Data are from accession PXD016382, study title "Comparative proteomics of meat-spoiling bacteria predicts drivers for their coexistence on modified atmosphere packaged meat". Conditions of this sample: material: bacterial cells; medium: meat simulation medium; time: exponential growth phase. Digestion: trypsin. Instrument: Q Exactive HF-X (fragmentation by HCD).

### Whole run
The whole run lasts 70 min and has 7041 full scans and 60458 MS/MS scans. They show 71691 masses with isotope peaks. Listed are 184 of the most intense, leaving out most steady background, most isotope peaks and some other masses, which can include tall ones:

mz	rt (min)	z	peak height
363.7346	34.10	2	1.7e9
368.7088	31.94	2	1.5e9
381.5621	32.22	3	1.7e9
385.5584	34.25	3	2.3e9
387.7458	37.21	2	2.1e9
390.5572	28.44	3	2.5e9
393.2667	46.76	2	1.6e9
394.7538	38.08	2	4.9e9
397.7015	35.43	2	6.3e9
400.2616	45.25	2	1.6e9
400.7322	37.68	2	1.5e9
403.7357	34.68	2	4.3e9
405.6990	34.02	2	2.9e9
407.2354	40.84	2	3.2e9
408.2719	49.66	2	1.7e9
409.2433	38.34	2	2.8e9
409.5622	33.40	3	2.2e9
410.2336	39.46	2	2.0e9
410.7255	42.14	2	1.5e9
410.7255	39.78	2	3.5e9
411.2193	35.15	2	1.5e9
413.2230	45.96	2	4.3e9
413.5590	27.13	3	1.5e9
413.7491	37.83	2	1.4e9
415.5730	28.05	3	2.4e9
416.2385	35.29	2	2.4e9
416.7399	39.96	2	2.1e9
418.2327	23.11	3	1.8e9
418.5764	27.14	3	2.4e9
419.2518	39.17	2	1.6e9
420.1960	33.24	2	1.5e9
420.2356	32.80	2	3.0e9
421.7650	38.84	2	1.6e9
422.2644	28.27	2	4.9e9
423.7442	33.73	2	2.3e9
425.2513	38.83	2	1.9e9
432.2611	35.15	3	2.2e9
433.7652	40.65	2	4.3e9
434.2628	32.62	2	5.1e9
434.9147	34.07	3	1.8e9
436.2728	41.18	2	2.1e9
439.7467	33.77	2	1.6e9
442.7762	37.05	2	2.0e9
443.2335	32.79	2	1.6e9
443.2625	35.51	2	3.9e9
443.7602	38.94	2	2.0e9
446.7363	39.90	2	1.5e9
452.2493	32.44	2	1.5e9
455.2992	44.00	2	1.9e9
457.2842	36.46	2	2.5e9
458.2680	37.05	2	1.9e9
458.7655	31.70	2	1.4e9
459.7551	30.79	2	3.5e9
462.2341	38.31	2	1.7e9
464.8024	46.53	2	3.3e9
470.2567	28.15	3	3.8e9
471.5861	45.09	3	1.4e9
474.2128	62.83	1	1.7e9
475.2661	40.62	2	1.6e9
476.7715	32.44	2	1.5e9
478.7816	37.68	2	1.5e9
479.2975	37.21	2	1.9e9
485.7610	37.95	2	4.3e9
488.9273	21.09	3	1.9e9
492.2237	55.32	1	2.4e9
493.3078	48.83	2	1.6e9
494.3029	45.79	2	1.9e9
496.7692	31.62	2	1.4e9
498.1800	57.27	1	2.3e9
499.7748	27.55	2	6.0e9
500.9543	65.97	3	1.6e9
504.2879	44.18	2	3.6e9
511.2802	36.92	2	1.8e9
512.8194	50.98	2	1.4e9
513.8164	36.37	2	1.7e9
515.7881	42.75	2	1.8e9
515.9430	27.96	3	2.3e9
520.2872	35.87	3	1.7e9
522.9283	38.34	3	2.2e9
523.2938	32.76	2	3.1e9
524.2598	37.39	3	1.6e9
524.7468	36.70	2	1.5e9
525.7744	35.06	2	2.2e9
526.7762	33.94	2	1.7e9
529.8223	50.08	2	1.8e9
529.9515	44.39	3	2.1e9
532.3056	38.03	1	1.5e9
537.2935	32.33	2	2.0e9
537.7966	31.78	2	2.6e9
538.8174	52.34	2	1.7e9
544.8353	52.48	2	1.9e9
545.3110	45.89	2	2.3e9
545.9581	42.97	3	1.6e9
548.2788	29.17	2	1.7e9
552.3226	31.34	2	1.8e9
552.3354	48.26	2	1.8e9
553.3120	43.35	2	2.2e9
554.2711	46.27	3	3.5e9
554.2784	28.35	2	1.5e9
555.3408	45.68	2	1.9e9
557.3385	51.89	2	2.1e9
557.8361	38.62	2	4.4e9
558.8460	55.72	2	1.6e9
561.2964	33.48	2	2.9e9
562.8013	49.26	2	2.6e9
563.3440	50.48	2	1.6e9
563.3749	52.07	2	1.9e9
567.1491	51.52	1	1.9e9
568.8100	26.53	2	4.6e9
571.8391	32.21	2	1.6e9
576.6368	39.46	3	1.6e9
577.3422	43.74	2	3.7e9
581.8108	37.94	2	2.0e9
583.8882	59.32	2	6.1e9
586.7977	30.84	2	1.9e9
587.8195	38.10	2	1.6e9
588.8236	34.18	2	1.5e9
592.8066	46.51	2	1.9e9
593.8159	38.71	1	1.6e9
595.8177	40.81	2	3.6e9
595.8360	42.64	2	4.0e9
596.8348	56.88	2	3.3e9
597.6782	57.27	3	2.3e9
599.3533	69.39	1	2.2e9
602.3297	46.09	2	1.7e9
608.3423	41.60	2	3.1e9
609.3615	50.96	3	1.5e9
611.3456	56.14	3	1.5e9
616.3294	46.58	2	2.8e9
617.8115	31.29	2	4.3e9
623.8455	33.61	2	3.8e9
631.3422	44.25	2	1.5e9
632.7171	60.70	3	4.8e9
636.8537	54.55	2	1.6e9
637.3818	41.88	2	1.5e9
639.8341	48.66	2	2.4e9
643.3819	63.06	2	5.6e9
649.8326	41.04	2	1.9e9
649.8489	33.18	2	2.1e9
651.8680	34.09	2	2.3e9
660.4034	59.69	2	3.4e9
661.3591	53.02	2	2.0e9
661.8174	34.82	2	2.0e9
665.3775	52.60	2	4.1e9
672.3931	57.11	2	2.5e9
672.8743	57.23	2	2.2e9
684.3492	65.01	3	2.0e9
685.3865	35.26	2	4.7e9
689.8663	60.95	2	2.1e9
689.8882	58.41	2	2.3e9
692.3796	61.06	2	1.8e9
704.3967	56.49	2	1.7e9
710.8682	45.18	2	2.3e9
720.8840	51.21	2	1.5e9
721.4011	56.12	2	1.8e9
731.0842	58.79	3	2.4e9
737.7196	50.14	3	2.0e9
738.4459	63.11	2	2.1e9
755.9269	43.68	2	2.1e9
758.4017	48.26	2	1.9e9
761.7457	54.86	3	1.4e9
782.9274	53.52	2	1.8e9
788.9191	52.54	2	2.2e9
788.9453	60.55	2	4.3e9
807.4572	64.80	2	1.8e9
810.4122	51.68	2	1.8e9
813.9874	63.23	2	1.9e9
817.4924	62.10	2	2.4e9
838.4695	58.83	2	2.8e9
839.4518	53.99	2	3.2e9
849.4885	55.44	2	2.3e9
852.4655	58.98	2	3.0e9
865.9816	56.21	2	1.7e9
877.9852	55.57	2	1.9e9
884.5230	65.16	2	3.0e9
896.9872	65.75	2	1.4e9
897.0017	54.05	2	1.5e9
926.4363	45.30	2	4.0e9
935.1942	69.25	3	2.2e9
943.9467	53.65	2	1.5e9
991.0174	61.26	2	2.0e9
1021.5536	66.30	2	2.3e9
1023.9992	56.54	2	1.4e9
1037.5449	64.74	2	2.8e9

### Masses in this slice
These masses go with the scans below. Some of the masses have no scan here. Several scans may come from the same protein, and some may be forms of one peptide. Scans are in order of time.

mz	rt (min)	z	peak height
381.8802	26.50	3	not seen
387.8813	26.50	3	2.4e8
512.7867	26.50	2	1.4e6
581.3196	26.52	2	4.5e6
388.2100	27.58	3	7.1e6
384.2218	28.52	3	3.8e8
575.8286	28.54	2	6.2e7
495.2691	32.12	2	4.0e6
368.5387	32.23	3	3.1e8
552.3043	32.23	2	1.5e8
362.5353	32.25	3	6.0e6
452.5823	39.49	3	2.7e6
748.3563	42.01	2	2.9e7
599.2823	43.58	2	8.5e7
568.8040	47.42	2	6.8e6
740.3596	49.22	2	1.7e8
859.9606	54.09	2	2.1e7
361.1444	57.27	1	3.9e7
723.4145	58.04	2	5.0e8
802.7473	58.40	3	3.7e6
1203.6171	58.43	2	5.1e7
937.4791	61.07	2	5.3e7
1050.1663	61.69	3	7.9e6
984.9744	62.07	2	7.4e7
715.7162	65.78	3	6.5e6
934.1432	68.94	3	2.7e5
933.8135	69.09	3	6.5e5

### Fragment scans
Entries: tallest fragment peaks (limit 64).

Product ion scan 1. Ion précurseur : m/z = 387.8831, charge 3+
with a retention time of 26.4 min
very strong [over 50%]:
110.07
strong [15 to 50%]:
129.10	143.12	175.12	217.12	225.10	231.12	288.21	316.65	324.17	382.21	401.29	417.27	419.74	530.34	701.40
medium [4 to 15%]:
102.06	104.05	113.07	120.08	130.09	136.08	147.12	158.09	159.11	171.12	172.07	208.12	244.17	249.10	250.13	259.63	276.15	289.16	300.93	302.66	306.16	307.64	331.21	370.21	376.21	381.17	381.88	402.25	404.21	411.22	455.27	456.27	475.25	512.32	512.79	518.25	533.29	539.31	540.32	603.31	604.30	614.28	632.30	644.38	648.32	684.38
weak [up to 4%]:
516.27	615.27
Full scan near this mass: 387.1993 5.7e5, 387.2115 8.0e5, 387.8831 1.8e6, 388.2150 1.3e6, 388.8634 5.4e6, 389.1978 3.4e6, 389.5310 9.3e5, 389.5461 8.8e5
Assignments: {"175.12": "y1 +R", "288.21": "y2 +L", "401.29": "y3 +L", "530.34": "y4 +E", "644.38": "y5 +N", "701.40": "y6 +G", "419.74": "y7²⁺ +H", "512.79": "y9²⁺ +SV", "225.10": "b2 +HS", "324.17": "b3 +V", "231.12": "b4²⁺ +H", "518.25": "b5 +G", "259.63": "b5²⁺", "632.30": "b6 +N", "316.65": "b6²⁺", "381.17": "b7²⁺ +E", "158.09": "y1-NH3", "512.32": "y4-H2O", "684.38": "y6-NH3", "411.22": "y7-NH3²⁺", "306.16": "b3-H2O", "614.28": "b6-H2O", "615.27": "b6-NH3", "604.30": "a6", "381.88": "precursor-H2O³⁺", "382.21": "precursor-NH3³⁺", "172.07": "int GN", "102.06": "E immonium", "110.07": "H immonium"}
Ranking: {"HSVHGNELLR": "99%"}
Protein: GMP synthase [glutamine-hydrolyzing] (guaA, A0A1D2LS55)

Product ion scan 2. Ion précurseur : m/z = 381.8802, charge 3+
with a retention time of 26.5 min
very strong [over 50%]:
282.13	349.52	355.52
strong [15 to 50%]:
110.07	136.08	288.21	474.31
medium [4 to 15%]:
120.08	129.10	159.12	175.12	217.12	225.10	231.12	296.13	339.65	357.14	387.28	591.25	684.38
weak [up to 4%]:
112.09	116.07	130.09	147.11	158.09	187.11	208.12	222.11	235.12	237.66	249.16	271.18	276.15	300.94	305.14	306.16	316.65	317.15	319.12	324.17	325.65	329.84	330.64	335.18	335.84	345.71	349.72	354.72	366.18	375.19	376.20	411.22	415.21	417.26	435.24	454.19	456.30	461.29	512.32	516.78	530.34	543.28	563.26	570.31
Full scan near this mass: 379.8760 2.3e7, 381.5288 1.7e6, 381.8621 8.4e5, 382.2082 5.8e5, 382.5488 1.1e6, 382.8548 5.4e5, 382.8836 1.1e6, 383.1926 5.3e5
Assignments: {"175.12": "y1 +R", "288.21": "y2 +L", "512.32": "y4 +E[-18.0106]L", "225.10": "b2 +HS", "324.17": "b3 +V", "231.12": "b4²⁺ +H", "316.65": "b6²⁺ +GN", "158.09": "y1-NH3", "271.18": "y2-NH3", "306.16": "b3-H2O", "222.11": "b4-H2O²⁺", "376.20": "precursor-NH3³⁺", "110.07": "H immonium", "112.09": "R-NH3 immonium"}
Ranking: {"HSVHGNE[-18.0106]LLR": "45%", "another sequence or form": "55%"}
Protein: GMP synthase [glutamine-hydrolyzing] (guaA, A0A1D2LS55), if the peptide is right

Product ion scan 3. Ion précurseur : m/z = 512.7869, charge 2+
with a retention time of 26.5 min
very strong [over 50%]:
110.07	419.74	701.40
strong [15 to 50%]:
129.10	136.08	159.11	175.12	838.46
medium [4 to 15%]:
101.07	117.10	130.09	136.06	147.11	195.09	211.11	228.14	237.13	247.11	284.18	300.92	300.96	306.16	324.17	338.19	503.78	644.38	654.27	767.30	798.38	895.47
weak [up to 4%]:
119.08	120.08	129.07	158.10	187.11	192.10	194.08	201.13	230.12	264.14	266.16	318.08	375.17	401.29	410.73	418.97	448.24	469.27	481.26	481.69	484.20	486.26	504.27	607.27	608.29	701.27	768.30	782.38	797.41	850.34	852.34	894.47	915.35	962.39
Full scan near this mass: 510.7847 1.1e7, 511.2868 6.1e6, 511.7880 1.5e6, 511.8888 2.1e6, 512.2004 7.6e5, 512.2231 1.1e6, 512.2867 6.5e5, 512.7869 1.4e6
Relative to scan 1, the neutral mass is about 137.07 Da lighter. The two peak together, so the shorter may have broken off the longer in the ion source. Shared peaks include scan 1's y1, y3, y5, y6 and y7²⁺.
Assignments: {"175.12": "y1 +R", "401.29": "y3 +LL", "644.38": "y5 +NE", "701.40": "y6 +G", "838.46": "y7 +H", "419.74": "y7²⁺", "469.27": "y8²⁺ +V", "187.11": "b2 +SV", "324.17": "b3 +H", "158.10": "y1-NH3", "410.73": "y7-H2O²⁺", "306.16": "b3-H2O", "159.11": "a2", "503.78": "precursor-H2O²⁺", "504.27": "precursor-NH3²⁺", "195.09": "int HG", "110.07": "H immonium"}
Ranking: {"SVHGNELLR": "99%"}
Protein: GMP synthase [glutamine-hydrolyzing] (guaA, A0A1D2LS55)

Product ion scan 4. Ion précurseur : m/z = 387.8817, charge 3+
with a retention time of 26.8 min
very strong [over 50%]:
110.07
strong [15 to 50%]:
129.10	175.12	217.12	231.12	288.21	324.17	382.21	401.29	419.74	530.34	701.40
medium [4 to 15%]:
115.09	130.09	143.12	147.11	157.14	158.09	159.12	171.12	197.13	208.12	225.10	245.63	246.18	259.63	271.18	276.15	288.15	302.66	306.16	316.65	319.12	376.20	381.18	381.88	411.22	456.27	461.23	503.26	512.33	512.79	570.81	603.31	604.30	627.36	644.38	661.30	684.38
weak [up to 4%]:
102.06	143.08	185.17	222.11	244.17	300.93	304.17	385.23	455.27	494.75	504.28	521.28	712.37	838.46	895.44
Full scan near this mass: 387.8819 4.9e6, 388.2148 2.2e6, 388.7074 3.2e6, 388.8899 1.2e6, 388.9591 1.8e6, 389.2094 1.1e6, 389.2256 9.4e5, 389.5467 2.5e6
Same precursor as scan 1 and at about the same time. Recurring here: that scan's y1, y2, y3, y4, y5, y6, y7²⁺ and y9²⁺.
Assignments: {"175.12": "y1 +R", "288.21": "y2 +L", "401.29": "y3 +L", "530.34": "y4 +E", "644.38": "y5 +N", "701.40": "y6 +G", "419.74": "y7²⁺ +H", "512.79": "y9²⁺ +SV", "225.10": "b2 +HS", "324.17": "b3 +V", "461.23": "b4 +H", "231.12": "b4²⁺", "259.63": "b5²⁺ +G", "316.65": "b6²⁺ +N", "381.18": "b7²⁺ +E", "158.09": "y1-NH3", "271.18": "y2-NH3", "627.36": "y5-NH3", "684.38": "y6-NH3", "411.22": "y7-NH3²⁺", "504.28": "y9-NH3²⁺", "306.16": "b3-H2O", "222.11": "b4-H2O²⁺", "381.88": "precursor-H2O³⁺", "382.21": "precursor-NH3³⁺", "102.06": "E immonium", "110.07": "H immonium"}
Ranking: {"HSVHGNELLR": "99%"}
Protein: GMP synthase [glutamine-hydrolyzing] (guaA, A0A1D2LS55)

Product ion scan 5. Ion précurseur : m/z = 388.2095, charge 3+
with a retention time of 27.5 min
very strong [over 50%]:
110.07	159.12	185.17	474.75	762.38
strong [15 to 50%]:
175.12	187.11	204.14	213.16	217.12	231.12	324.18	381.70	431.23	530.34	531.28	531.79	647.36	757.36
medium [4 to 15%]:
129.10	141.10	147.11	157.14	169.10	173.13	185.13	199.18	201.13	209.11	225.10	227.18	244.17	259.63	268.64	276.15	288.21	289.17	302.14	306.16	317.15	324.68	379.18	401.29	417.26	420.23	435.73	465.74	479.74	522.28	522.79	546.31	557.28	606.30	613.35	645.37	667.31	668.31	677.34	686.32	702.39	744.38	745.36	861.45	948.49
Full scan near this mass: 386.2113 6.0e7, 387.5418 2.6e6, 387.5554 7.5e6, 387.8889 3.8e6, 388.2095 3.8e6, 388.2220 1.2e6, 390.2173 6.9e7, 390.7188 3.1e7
Against scan 1, this peptide measures about 0.98 Da heavier. Shared peaks include scan 1's b2, b4²⁺, b5²⁺, y1, y2, y3 and y4. Moved by the same mass, divided by the ion's charge: that scan's b6²⁺ to 317.15, y5 to 645.37, y6 to 702.39, y7²⁺ to 420.23.
Assignments: {"175.12": "y1 +R", "288.21": "y2 +L", "401.29": "y3 +L", "530.34": "y4 +E", "645.37": "y5 +N[+0.9840]", "702.39": "y6 +G", "420.23": "y7²⁺ +H", "225.10": "b2 +HS", "231.12": "b4²⁺ +VH", "259.63": "b5²⁺ +G", "317.15": "b6²⁺ +N[+0.9840]", "306.16": "b3-H2O", "110.07": "H immonium"}
Ranking: {"HSVHGN[+0.9840]ELLR": "99%"}
Protein: GMP synthase [glutamine-hydrolyzing] (guaA, A0A1D2LS55)

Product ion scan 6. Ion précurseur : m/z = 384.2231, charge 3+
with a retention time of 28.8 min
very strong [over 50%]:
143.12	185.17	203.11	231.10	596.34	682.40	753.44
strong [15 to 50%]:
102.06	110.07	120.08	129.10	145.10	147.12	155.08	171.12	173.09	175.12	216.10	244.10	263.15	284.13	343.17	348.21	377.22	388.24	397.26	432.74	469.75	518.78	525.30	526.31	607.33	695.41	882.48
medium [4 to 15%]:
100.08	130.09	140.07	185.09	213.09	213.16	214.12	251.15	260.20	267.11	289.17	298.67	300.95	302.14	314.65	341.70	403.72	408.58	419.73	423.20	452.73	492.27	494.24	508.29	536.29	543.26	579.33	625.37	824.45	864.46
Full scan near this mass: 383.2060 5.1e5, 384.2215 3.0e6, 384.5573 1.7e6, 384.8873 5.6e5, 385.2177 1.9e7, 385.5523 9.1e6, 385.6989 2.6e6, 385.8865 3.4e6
Assignments: {"175.12": "y1 +R", "289.17": "y2 +N", "388.24": "y3 +V", "525.30": "y4 +H", "263.15": "y4²⁺", "596.34": "y5 +A", "298.67": "y5²⁺", "695.41": "y6 +V", "348.21": "y6²⁺", "824.45": "y7 +E", "469.75": "y8²⁺ +N", "213.16": "b2 +IV", "403.72": "y7-H2O²⁺", "185.17": "a2", "343.17": "int VNE", "102.06": "E immonium", "110.07": "H immonium"}
Ranking: {"IVNEVAHVNR": "99%"}
Protein: GMP synthase [glutamine-hydrolyzing] (guaA, A0A1D2LS55)
Another precursor seems to contribute: VATEAGVEHIK (3+, m/z 385.22): y1 147.12, b2 171.12, y2 260.20, y3 397.26, y4 526.31, y5 625.37, y6 682.40, y7 753.44, y8 882.48

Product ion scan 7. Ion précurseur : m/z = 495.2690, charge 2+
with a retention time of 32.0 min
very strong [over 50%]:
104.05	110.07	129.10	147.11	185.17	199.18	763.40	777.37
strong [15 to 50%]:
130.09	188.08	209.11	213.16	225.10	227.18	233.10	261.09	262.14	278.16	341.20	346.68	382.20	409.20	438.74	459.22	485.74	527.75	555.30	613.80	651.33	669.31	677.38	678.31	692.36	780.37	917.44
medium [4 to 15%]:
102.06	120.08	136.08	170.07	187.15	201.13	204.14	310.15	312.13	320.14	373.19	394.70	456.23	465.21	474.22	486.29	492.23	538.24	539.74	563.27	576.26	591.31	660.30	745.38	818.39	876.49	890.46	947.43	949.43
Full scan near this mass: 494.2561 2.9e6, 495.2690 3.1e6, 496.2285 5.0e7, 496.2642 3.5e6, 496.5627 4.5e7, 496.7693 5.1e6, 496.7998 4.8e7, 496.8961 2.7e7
Assignments: {"147.11": "y1 +K", "262.14": "y2 +D", "492.23": "y4 +TE", "591.31": "y5 +V", "777.37": "y7 +GE", "890.46": "y8 +L", "213.16": "b2 +VL", "129.10": "y1-H2O", "130.09": "y1-NH3", "185.17": "a2", "102.06": "E immonium"}
Ranking: {"VLGEVTEDK": "99%"}
Protein: GMP synthase [glutamine-hydrolyzing] (guaA, A0A1D2LS55)
Another precursor seems to contribute: METAHHEIEMMK (3+, m/z 496.23): b2 261.09, y2 278.16, y3 409.20, y4 538.24, y5 651.33, y6 780.37, y7 917.44, b8 949.43

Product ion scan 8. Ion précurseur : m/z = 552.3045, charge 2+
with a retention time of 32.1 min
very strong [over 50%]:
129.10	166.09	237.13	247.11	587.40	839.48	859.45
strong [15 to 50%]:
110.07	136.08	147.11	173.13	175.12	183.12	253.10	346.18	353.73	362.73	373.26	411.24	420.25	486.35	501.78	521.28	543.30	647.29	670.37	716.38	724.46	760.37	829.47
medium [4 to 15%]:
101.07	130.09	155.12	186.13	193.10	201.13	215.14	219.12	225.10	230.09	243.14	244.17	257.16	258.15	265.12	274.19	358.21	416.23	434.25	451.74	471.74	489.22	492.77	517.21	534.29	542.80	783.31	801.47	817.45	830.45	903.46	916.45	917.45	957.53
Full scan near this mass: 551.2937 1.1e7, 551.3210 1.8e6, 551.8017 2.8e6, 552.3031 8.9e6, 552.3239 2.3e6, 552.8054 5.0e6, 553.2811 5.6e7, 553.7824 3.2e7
Assignments: {"175.12": "y1 +R", "274.19": "y2 +V", "373.26": "y3 +V", "486.35": "y4 +I", "587.40": "y5 +T", "724.46": "y6 +H", "362.73": "y6²⁺", "839.48": "y7 +D", "420.25": "y7²⁺", "501.78": "y8²⁺ +Y", "265.12": "b2 +TY", "517.21": "b4 +DH", "257.16": "y2-NH3", "353.73": "y6-H2O²⁺", "411.24": "y7-H2O²⁺", "492.77": "y8-H2O²⁺", "237.13": "a2", "489.22": "a4", "543.30": "precursor-H2O²⁺", "215.14": "int TI", "225.10": "int DH-CO", "253.10": "int DH", "110.07": "H immonium", "136.08": "Y immonium"}
Ranking: {"TYDHTIVVR": "99%"}
Protein: GMP synthase [glutamine-hydrolyzing] (guaA, A0A1D2LS55)
Another precursor seems to contribute: VM[+15.9949]VIC[+57.0215]ENPK (2+, m/z 553.28): y1 147.11, y2 244.17, b2 247.11, b3 346.18, y3 358.21, y5 647.29, y6 760.37, y7 859.45

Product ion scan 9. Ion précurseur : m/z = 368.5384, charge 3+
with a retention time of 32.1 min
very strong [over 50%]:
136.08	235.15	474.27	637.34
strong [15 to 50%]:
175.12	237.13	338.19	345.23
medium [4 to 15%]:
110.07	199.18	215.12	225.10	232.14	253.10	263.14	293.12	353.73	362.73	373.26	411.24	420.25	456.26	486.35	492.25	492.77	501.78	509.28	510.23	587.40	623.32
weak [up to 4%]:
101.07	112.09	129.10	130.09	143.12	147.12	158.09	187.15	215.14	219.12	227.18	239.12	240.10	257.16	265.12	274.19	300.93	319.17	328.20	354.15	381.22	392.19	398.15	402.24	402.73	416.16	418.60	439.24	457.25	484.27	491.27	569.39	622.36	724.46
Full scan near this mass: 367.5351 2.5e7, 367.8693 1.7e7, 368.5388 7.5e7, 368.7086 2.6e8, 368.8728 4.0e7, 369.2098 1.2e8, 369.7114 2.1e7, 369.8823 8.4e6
The same neutral mass as scan 8, in a different charge state and at about the same time. Recurring here: scan 8's y2, y3, y4, y5, y6, y6²⁺, y7²⁺ and y8²⁺.
Assignments: {"175.12": "y1 +R", "274.19": "y2 +V", "373.26": "y3 +V", "486.35": "y4 +I", "587.40": "y5 +T", "724.46": "y6 +H", "362.73": "y6²⁺", "420.25": "y7²⁺ +D", "501.78": "y8²⁺ +Y", "265.12": "b2 +TY", "158.09": "y1-NH3", "257.16": "y2-NH3", "569.39": "y5-H2O", "353.73": "y6-H2O²⁺", "411.24": "y7-H2O²⁺", "492.77": "y8-H2O²⁺", "237.13": "a2", "354.15": "int DHT", "416.16": "int YDH", "110.07": "H immonium", "112.09": "R-NH3 immonium", "136.08": "Y immonium"}
Ranking: {"TYDHTIVVR": "99%"}
Protein: GMP synthase [glutamine-hydrolyzing] (guaA, A0A1D2LS55)

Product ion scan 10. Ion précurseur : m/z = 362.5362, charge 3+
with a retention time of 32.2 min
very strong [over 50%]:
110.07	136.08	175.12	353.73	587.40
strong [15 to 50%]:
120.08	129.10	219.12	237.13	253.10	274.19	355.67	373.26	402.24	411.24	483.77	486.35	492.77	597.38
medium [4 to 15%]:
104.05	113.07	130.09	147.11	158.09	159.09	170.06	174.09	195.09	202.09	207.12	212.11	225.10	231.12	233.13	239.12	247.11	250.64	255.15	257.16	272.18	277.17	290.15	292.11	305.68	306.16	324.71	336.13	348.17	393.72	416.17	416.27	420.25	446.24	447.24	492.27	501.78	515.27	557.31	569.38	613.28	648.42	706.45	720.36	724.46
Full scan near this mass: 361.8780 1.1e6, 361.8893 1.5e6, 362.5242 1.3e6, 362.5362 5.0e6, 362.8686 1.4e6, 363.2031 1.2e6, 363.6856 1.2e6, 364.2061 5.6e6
Assignments: none made
Ranking: no confident match

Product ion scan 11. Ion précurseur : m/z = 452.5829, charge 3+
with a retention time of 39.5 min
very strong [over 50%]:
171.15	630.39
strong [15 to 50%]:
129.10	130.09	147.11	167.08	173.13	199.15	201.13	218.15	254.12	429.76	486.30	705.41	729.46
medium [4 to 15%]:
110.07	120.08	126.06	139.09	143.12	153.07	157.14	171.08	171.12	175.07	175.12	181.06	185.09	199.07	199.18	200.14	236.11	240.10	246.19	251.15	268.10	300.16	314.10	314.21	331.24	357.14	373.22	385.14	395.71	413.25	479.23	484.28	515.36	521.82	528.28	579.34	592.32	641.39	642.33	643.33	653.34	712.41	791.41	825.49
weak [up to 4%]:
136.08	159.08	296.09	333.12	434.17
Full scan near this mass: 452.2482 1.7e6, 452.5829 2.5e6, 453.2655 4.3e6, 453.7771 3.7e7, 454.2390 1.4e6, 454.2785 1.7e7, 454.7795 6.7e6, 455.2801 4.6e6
Assignments: {"147.11": "y1 +K", "218.15": "y2 +A", "331.24": "y3 +I", "373.22": "y6²⁺ +REE", "429.76": "y7²⁺ +L", "486.30": "y8²⁺ +I", "521.82": "y9²⁺ +A", "579.34": "y10²⁺ +D", "199.07": "b2 +ES[-18.0106]", "314.10": "b3 +D", "385.14": "b4 +A", "129.10": "y1-H2O", "130.09": "y1-NH3", "200.14": "y2-H2O", "201.13": "y2-NH3", "314.21": "y3-NH3", "181.06": "b2-H2O", "296.09": "b3-H2O", "171.08": "a2", "357.14": "a4", "300.16": "int DAI", "413.25": "int DAIL"}
Ranking: {"ES[-18.0106]DAILREEIAK": "50%", "E[-18.0106]SDAILREEIAK": "40%"}
Protein: GMP synthase [glutamine-hydrolyzing] (guaA, A0A1D2LS55)

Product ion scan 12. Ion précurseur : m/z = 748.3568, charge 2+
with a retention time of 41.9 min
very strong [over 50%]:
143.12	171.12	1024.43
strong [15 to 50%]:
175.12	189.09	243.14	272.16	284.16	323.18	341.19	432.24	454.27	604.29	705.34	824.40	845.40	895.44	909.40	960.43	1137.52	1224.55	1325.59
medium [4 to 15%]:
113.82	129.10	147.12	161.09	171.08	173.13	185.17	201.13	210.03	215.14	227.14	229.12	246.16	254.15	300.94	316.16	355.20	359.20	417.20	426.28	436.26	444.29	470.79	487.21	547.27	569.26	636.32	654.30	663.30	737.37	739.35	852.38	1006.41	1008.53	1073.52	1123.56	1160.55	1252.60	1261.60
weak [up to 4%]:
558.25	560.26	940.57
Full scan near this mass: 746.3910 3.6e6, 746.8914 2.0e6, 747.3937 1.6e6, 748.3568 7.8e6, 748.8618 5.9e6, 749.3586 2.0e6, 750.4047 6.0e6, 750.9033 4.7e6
Assignments: {"175.12": "y1 +R", "246.16": "y2 +A", "432.24": "y3 +W", "547.27": "y4 +D", "604.29": "y5 +G", "705.34": "y6 +T", "852.38": "y7 +M[+15.9949]", "909.40": "y8 +G", "1024.43": "y9 +D", "1137.52": "y10 +I", "569.26": "y10²⁺", "1224.55": "y11 +S", "1325.59": "y12 +T", "663.30": "y12²⁺", "171.12": "b2 +AV", "272.16": "b3 +T", "359.20": "b4 +S", "845.40": "y8-CH4SO", "960.43": "y9-CH4SO", "1006.41": "y9-H2O", "1073.52": "y10-CH4SO", "560.26": "y10-H2O²⁺", "1160.55": "y11-CH4SO", "1261.60": "y12-CH4SO", "654.30": "y12-H2O²⁺", "254.15": "b3-H2O", "341.19": "b4-H2O", "454.27": "b5-H2O", "143.12": "a2", "739.35": "precursor-H2O²⁺", "161.09": "int TS-CO", "171.08": "int TS-H2O", "173.13": "int VT-CO", "189.09": "int TS", "201.13": "int VT", "229.12": "int ID", "316.16": "int SID", "417.20": "int TSID"}
Ranking: {"AVTSIDGM[+15.9949]TGDWAR": "99%"}
Protein: GMP synthase [glutamine-hydrolyzing] (guaA, A0A1D2LS55)
Another precursor seems to contribute: IEEDIASTTAAMSR (2+, m/z 747.87): b2 243.14, b4 487.21, y6 636.32, y7 737.37, y8 824.40, y9 895.44, y10 1008.53, y11 1123.56, y12 1252.60

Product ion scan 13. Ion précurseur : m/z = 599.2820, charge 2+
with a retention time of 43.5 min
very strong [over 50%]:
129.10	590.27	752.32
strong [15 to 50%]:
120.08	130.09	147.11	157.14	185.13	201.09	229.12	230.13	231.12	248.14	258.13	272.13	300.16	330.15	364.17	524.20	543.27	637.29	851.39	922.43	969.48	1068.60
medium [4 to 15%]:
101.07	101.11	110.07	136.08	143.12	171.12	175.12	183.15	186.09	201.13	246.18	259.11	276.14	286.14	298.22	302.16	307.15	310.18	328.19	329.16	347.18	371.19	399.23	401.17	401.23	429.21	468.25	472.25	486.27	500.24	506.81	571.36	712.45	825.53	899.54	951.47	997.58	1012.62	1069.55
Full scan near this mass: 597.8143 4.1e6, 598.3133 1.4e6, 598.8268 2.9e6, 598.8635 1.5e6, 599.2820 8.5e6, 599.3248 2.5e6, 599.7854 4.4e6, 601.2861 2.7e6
Assignments: {"147.11": "y1 +K", "307.15": "y2 +C[+57.0215]", "364.17": "y3 +G", "524.20": "y4 +C[+57.0215]", "637.29": "y5 +I", "752.32": "y6 +D", "851.39": "y7 +V", "922.43": "y8 +A", "276.14": "b2 +QF", "347.18": "b3 +A", "129.10": "y1-H2O", "130.09": "y1-NH3", "258.13": "b2-H2O", "259.11": "b2-NH3", "329.16": "b3-H2O", "330.15": "b3-NH3", "543.27": "b5-H2O", "101.07": "a1", "248.14": "a2", "590.27": "precursor-H2O²⁺", "143.12": "int AV-CO", "171.12": "int AV", "201.13": "int DI-CO", "229.12": "int DI", "286.14": "int AVD", "328.19": "int VDI", "399.23": "int AVDI", "101.11": "K immonium", "120.08": "F immonium"}
Ranking: {"QFAVDIC[+57.0215]GC[+57.0215]K": "99%"}
Protein: GMP synthase [glutamine-hydrolyzing] (guaA, A0A1D2LS55)

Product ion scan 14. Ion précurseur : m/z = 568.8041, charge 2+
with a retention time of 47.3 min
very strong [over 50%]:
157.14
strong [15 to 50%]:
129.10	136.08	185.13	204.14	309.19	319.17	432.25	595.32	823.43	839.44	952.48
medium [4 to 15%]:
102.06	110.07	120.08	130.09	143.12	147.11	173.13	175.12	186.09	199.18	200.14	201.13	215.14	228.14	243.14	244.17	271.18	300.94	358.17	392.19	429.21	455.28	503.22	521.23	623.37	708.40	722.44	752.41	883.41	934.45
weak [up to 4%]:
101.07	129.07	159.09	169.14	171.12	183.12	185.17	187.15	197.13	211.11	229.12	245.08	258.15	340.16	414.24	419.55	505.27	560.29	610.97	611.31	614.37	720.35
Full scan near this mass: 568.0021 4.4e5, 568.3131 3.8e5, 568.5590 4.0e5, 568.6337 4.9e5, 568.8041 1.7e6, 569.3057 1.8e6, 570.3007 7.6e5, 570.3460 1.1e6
Assignments: {"147.11": "y1 +K", "204.14": "y2 +G", "319.17": "y3 +D", "432.25": "y4 +L", "595.32": "y5 +Y", "708.40": "y6 +L", "823.43": "y7 +D", "952.48": "y8 +E", "185.13": "b2 +AL", "429.21": "b4 +ED", "129.10": "y1-H2O", "130.09": "y1-NH3", "414.24": "y4-H2O", "157.14": "a2", "560.29": "precursor-NH3²⁺", "201.13": "int DL-CO", "215.14": "int LE-CO", "229.12": "int DL", "243.14": "int LE", "245.08": "int ED", "340.16": "int LED-H2O", "358.17": "int LED", "392.19": "int DLY", "505.27": "int DLYL", "521.23": "int EDLY", "102.06": "E immonium", "136.08": "Y immonium"}
Ranking: {"ALEDLYLDGK": "99%"}
Protein: Aldo/keto reductase (pgoN, A0A1D2LJN4)

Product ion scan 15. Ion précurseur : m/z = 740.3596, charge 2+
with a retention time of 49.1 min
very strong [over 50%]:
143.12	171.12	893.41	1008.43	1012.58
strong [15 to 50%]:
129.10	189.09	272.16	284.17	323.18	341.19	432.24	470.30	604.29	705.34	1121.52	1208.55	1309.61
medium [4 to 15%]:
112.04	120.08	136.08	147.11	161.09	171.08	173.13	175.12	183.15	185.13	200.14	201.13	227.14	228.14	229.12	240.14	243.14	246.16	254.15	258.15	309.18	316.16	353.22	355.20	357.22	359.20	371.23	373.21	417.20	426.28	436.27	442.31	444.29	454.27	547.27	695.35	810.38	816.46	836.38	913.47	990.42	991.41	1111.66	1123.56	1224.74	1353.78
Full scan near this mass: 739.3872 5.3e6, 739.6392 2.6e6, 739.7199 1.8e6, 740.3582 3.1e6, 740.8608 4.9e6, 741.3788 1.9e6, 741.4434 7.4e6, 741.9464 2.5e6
Against scan 12, the neutral mass is about 15.99 Da lighter. Recurring here: that scan's b3, b4, y1, y2, y3, y4, y5 and y6. Moved by the same mass: that scan's y7 to 836.38, y8 to 893.41, y9 to 1008.43, y10 to 1121.52, y11 to 1208.55.
Assignments: {"175.12": "y1 +R", "246.16": "y2 +A", "432.24": "y3 +W", "547.27": "y4 +D", "604.29": "y5 +G", "705.34": "y6 +T", "836.38": "y7 +M", "893.41": "y8 +G", "1008.43": "y9 +D", "1121.52": "y10 +I", "1208.55": "y11 +S", "1309.61": "y12 +T", "171.12": "b2 +AV", "272.16": "b3 +T", "359.20": "b4 +S", "990.42": "y9-H2O", "991.41": "y9-NH3", "254.15": "b3-H2O", "341.19": "b4-H2O", "454.27": "b5-H2O", "143.12": "a2", "161.09": "int TS-CO", "171.08": "int TS-H2O", "173.13": "int VT-CO", "189.09": "int TS", "201.13": "int VT", "229.12": "int ID", "316.16": "int SID", "417.20": "int TSID"}
Ranking: {"AVTSIDGMTGDWAR": "99%"}
Protein: GMP synthase [glutamine-hydrolyzing] (guaA, A0A1D2LS55)

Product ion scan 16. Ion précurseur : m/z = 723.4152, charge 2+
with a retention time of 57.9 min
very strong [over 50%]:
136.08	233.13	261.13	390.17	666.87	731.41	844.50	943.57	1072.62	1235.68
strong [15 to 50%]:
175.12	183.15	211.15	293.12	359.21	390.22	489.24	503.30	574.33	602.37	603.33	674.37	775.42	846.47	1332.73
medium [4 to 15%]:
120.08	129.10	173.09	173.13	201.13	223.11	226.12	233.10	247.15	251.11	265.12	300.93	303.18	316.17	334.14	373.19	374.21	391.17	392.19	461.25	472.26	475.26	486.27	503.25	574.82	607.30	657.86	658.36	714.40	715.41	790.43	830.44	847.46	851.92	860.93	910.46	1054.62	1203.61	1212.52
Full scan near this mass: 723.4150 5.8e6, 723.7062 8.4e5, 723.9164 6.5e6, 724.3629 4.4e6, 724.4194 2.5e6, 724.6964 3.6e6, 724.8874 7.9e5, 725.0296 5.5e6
Assignments: {"175.12": "y1 +R", "303.18": "y2 +Q", "390.22": "y3 +S", "503.30": "y4 +I", "602.37": "y5 +V", "731.41": "y6 +E", "844.50": "y7 +L", "943.57": "y8 +V", "1072.62": "y9 +E", "1235.68": "y10 +Y", "1332.73": "y11 +P", "666.87": "y11²⁺", "211.15": "b2 +IP", "374.21": "b3 +Y", "503.25": "b4 +E", "715.41": "b6 +VL", "373.19": "y3-NH3", "486.27": "y4-NH3", "657.86": "y11-H2O²⁺", "658.36": "y11-NH3²⁺", "183.15": "a2", "475.26": "a4", "714.40": "precursor-H2O²⁺", "173.13": "int IS-CO", "201.13": "int IS", "233.13": "int PY-CO", "261.13": "int PY", "265.12": "int YE-CO", "293.12": "int YE", "390.17": "int PYE", "392.19": "int YEV", "489.24": "int PYEV", "136.08": "Y immonium"}
Ranking: {"IPYEVLEVISQR": "99%"}
Protein: GMP synthase [glutamine-hydrolyzing] (guaA, A0A1D2LS55)

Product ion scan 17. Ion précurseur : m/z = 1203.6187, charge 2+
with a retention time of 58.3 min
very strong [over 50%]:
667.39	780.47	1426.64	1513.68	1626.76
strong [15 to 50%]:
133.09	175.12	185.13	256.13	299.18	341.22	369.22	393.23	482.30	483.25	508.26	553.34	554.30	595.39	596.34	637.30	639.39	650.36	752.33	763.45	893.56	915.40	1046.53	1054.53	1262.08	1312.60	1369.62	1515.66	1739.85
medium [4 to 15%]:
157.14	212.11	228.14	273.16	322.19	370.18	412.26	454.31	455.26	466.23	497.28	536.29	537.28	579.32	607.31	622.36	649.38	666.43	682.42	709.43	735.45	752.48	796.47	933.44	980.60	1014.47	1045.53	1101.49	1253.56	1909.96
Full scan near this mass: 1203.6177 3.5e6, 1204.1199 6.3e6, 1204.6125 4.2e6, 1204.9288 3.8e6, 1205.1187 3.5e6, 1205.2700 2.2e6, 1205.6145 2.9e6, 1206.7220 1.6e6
Assignments: {"175.12": "y1 +R", "322.19": "y2 +F", "393.23": "y3 +A", "508.26": "y4 +D", "637.30": "y5 +E", "752.33": "y6 +D", "915.40": "y7 +Y", "1014.47": "y8 +V", "1101.49": "y9 +S", "1312.60": "y11 +PN", "1369.62": "y12 +G", "1426.64": "y13 +G", "1513.68": "y14 +S", "1626.76": "y15 +L", "1739.85": "y16 +I", "1909.96": "y18 +GI", "1054.53": "y20²⁺ +PT", "185.13": "b2 +AL", "299.18": "b3 +N", "497.28": "b5 +PT", "554.30": "b6 +G", "667.39": "b7 +I", "780.47": "b8 +I", "893.56": "b9 +L", "980.60": "b10 +S", "1045.53": "y20-H2O²⁺", "536.29": "b6-H2O", "537.28": "b6-NH3", "649.38": "b7-H2O", "650.36": "b7-NH3", "763.45": "b8-NH3", "157.14": "a2", "639.39": "a7", "752.48": "a8", "212.11": "int NP", "228.14": "int LN", "256.13": "int PTG", "369.22": "int PTGI", "370.18": "int NPTG", "482.30": "int PTGII", "595.39": "int PTGIIL"}
Ranking: {"ALNPTGIILSGGPNSVYDEDAFR": "99%"}
Protein: GMP synthase [glutamine-hydrolyzing] (guaA, A0A1D2LS55)

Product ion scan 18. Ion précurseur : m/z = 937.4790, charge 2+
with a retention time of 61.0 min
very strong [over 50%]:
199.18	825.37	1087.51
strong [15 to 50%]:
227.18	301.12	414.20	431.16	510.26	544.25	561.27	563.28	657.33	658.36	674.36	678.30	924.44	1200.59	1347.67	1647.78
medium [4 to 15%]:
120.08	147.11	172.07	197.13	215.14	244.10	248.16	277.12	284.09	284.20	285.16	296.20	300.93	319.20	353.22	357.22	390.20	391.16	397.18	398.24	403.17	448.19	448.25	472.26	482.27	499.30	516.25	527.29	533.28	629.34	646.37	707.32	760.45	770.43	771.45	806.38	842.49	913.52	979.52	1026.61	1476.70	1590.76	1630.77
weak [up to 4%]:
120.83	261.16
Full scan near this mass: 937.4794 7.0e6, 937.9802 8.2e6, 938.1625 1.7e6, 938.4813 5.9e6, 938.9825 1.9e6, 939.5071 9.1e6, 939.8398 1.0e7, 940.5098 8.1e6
Assignments: {"147.11": "y1 +K", "248.16": "y2 +T", "319.20": "y3 +A", "448.25": "y4 +E", "563.28": "y5 +D", "678.30": "y6 +D", "825.37": "y7 +F", "924.44": "y8 +V", "1087.51": "y9 +Y", "1200.59": "y10 +I", "1347.67": "y11 +F", "1476.70": "y12 +E", "1590.76": "y13 +N", "1647.78": "y14 +G", "227.18": "b2 +II", "284.20": "b3 +G", "398.24": "b4 +N", "527.29": "b5 +E", "674.36": "b6 +F", "510.26": "b5-NH3", "657.33": "b6-NH3", "770.43": "b7-NH3", "199.18": "a2", "646.37": "a6", "172.07": "int GN", "244.10": "int NE", "261.16": "int FI", "277.12": "int EF", "285.16": "int IGN", "301.12": "int GNE", "391.16": "int NEF", "414.20": "int IGNE", "448.19": "int GNEF", "120.08": "F immonium"}
Ranking: {"IIGNEFIYVFDDEATK": "99%"}
Protein: GMP synthase [glutamine-hydrolyzing] (guaA, A0A1D2LS55)

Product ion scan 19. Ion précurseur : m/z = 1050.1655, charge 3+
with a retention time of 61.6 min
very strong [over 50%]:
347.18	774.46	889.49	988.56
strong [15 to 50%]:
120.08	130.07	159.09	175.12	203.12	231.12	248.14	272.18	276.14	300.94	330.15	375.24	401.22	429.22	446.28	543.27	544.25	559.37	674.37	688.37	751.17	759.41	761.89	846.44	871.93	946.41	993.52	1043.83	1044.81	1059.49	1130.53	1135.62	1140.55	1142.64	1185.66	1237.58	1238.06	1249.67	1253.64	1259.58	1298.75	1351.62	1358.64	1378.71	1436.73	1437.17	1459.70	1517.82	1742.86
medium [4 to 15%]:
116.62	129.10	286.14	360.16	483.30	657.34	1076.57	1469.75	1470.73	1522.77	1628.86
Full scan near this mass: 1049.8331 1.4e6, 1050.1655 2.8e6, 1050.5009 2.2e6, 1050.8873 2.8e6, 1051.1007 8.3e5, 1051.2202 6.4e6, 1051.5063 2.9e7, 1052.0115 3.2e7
Assignments: {"175.12": "y1 +R", "375.24": "y3 +SI", "559.37": "y5 +IA", "774.46": "y7 +SQ", "889.49": "y8 +D", "988.56": "y9 +V", "1135.62": "y10 +F", "1249.67": "y11 +N", "1378.71": "y12 +E", "1237.58": "y21²⁺", "1351.62": "y23²⁺ +DI", "276.14": "b2 +QF", "347.18": "b3 +A", "674.37": "b6 +VDI", "330.15": "b3-NH3", "429.22": "b4-NH3", "543.27": "b5-H2O", "544.25": "b5-NH3", "657.34": "b6-NH3", "248.14": "a2", "1043.83": "precursor-H2O³⁺", "286.14": "int AVD", "120.08": "F immonium", "159.09": "W immonium"}
Ranking: {"QFAVDIC[+57.0215]GC[+57.0215]KGDWTMENFVDSQIASIR with an M+1 precursor": "90%"}
Protein: GMP synthase [glutamine-hydrolyzing] (guaA, A0A1D2LS55)

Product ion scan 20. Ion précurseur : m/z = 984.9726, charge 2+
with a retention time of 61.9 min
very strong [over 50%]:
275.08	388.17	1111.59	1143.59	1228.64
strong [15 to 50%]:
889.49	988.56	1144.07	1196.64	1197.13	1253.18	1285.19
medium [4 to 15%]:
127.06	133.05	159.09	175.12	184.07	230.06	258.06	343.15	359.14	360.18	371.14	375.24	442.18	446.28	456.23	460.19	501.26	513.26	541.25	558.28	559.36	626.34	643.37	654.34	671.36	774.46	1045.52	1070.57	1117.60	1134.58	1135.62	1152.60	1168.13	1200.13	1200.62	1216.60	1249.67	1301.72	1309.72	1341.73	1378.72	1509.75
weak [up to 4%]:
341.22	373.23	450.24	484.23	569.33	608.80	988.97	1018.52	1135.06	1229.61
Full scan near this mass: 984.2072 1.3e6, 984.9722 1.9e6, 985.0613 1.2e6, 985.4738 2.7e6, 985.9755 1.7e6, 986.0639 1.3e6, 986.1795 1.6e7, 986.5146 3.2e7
Assignments: {"175.12": "y1 +R", "375.24": "y3 +SI", "446.28": "y4 +A", "559.36": "y5 +I", "774.46": "y7 +SQ", "889.49": "y8 +D", "988.56": "y9 +V", "1135.62": "y10 +F", "1249.67": "y11 +N", "1378.72": "y12 +E", "1509.75": "y13 +M", "359.14": "b3 +GDW", "460.19": "b4 +T", "442.18": "b4-H2O", "159.09": "W immonium"}
Ranking: {"GDWTMENFVDSQIASIR": "99%"}
Protein: GMP synthase [glutamine-hydrolyzing] (guaA, A0A1D2LS55)

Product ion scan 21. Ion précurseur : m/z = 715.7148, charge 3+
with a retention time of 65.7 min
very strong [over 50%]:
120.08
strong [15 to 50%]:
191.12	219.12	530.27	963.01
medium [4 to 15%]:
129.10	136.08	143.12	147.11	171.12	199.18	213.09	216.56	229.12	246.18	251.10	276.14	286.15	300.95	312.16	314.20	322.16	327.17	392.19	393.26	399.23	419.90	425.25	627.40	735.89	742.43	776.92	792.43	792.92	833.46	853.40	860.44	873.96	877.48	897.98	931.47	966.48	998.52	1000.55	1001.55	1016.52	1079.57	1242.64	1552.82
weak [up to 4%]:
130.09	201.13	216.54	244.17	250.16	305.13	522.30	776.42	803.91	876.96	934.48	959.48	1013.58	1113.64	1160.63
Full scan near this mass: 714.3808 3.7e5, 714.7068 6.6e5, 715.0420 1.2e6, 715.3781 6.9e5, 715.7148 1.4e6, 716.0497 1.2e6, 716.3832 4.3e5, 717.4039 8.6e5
Assignments: {"147.11": "y1 +K", "530.27": "y5", "853.40": "y7 +HW", "966.48": "y8 +I", "1079.57": "y9 +L", "1242.64": "y10 +Y", "735.89": "y12²⁺ +DL", "792.43": "y13²⁺ +L", "873.96": "y14²⁺ +Y", "931.47": "y15²⁺ +D", "1016.52": "y17²⁺ +GL", "171.12": "b2 +LG", "399.23": "b4 +LD", "129.10": "y1-H2O", "130.09": "y1-NH3", "143.12": "a2", "286.15": "int GLD", "392.19": "int LDY", "136.08": "Y immonium"}
Ranking: {"LGLDYLDLYLIHWPGNDK": "99%"}
Protein: Aldo/keto reductase (pgoN, A0A1D2LJN4)

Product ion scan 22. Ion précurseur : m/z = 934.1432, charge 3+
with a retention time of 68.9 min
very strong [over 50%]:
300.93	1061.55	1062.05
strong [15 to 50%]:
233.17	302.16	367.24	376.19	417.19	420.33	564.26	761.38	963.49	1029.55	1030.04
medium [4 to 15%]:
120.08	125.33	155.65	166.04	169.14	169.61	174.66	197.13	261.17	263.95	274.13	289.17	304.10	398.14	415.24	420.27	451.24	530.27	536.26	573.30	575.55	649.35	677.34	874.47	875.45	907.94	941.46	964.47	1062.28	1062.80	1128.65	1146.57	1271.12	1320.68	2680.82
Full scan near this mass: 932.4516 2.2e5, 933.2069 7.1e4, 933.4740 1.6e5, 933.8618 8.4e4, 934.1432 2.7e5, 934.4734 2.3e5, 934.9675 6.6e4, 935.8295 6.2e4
Assignments: {"289.17": "y3 +GGR", "573.30": "y5 +HF", "761.38": "y7 +ST", "874.47": "y8 +L", "963.49": "y17²⁺", "1061.55": "y19²⁺ +PV", "261.17": "b2 +IF", "376.19": "b3 +D", "564.26": "b5 +MG", "677.34": "b6 +I", "1029.55": "y19-CH4SO²⁺", "233.17": "a2", "536.26": "a5", "649.35": "a6", "302.16": "int MGI", "304.10": "int DMG", "367.24": "int GIPV", "417.19": "int DMGI", "120.08": "F immonium", "1030.04": "y19-CH4SO²⁺ 13C", "1062.05": "y19²⁺ 13C"}
Ranking: {"IFDMGIPVLGIC[+57.0215]YGM[+15.9949]QLLSTHFGGR with an M+2 precursor": "90%"}
Protein: GMP synthase [glutamine-hydrolyzing] (guaA, A0A1D2LS55)

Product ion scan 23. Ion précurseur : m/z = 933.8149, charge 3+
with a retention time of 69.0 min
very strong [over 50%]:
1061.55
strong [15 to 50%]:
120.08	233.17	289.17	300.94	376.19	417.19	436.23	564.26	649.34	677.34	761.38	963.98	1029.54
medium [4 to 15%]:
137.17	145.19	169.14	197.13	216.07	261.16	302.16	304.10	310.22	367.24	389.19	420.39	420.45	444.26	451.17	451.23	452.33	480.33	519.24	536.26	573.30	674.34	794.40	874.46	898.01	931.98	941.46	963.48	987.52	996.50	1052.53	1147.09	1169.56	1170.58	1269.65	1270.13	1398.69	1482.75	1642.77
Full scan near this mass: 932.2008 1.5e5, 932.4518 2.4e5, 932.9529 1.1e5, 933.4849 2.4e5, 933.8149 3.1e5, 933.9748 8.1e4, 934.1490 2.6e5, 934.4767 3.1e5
Assignments: {"289.17": "y3 +GGR", "436.23": "y4 +F", "573.30": "y5 +H", "674.34": "y6 +T", "761.38": "y7 +S", "874.46": "y8 +L", "1482.75": "y13", "1642.77": "y14 +C[+57.0215]", "963.48": "y17²⁺ +LGI", "1061.55": "y19²⁺ +PV", "1269.65": "y23²⁺", "261.16": "b2 +IF", "376.19": "b3 +D", "564.26": "b5 +MG", "677.34": "b6 +I", "1029.54": "y19-CH4SO²⁺", "1052.53": "y19-H2O²⁺", "233.17": "a2", "536.26": "a5", "649.34": "a6", "169.14": "int PV-CO", "197.13": "int PV", "302.16": "int MGI", "304.10": "int DMG", "367.24": "int GIPV", "389.19": "int M[+15.9949]QL", "417.19": "int DMGI", "480.33": "int PVLGI", "120.08": "F immonium", "963.98": "y17²⁺ 13C"}
Ranking: {"IFDMGIPVLGIC[+57.0215]YGM[+15.9949]QLLSTHFGGR with an M+1 precursor": "99%"}
Protein: GMP synthase [glutamine-hydrolyzing] (guaA, A0A1D2LS55)

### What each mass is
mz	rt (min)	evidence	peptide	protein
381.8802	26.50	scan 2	HSVHGNE[-18.0106]LLR (only a guess)	guaA, if the peptide is right
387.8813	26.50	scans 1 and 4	HSVHGNELLR	guaA
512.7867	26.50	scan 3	SVHGNELLR	guaA
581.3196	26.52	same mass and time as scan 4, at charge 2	HSVHGNELLR	guaA
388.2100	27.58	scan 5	HSVHGN[+0.9840]ELLR	guaA
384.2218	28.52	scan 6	IVNEVAHVNR	guaA
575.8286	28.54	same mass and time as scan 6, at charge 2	IVNEVAHVNR	guaA
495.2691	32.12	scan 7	VLGEVTEDK	guaA
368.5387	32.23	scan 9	TYDHTIVVR	guaA
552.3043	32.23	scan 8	TYDHTIVVR	guaA
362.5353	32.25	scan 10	unknown	-
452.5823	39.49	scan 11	ES[-18.0106]DAILREEIAK (site uncertain)	guaA
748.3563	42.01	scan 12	AVTSIDGM[+15.9949]TGDWAR	guaA
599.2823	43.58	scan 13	QFAVDIC[+57.0215]GC[+57.0215]K	guaA
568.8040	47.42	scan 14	ALEDLYLDGK	pgoN
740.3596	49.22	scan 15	AVTSIDGMTGDWAR	guaA
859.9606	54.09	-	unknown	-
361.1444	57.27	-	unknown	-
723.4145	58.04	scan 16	IPYEVLEVISQR	guaA
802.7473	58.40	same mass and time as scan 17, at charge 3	ALNPTGIILSGGPNSVYDEDAFR	guaA
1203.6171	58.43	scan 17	ALNPTGIILSGGPNSVYDEDAFR	guaA
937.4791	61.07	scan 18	IIGNEFIYVFDDEATK	guaA
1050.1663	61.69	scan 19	QFAVDIC[+57.0215]GC[+57.0215]KGDWTMENFVDSQIASIR with an M+1 precursor	guaA
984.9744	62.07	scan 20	GDWTMENFVDSQIASIR	guaA
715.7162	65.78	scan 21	LGLDYLDLYLIHWPGNDK	pgoN
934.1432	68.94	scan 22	IFDMGIPVLGIC[+57.0215]YGM[+15.9949]QLLSTHFGGR with an M+2 precursor	guaA
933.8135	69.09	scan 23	IFDMGIPVLGIC[+57.0215]YGM[+15.9949]QLLSTHFGGR with an M+1 precursor	guaA

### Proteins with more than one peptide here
- Scans 1, 3, 4, 5, 6, 7, 8, 9, 11, 12, 13, 15, 16, 17, 18, 19, 20, 22 and 23: 14 peptides of GMP synthase [glutamine-hydrolyzing] (guaA, A0A1D2LS55). These scans cover residues 45-67, 72-96, 175-211, 299-314, 398-406, 412-423 and 451-495 of its 511 residues. Scan 2 may belong here too.
- Scans 14 and 21: 2 peptides of Aldo/keto reductase (pgoN, A0A1D2LJN4). These scans cover residues 105-122 and 129-138 of its 281 residues.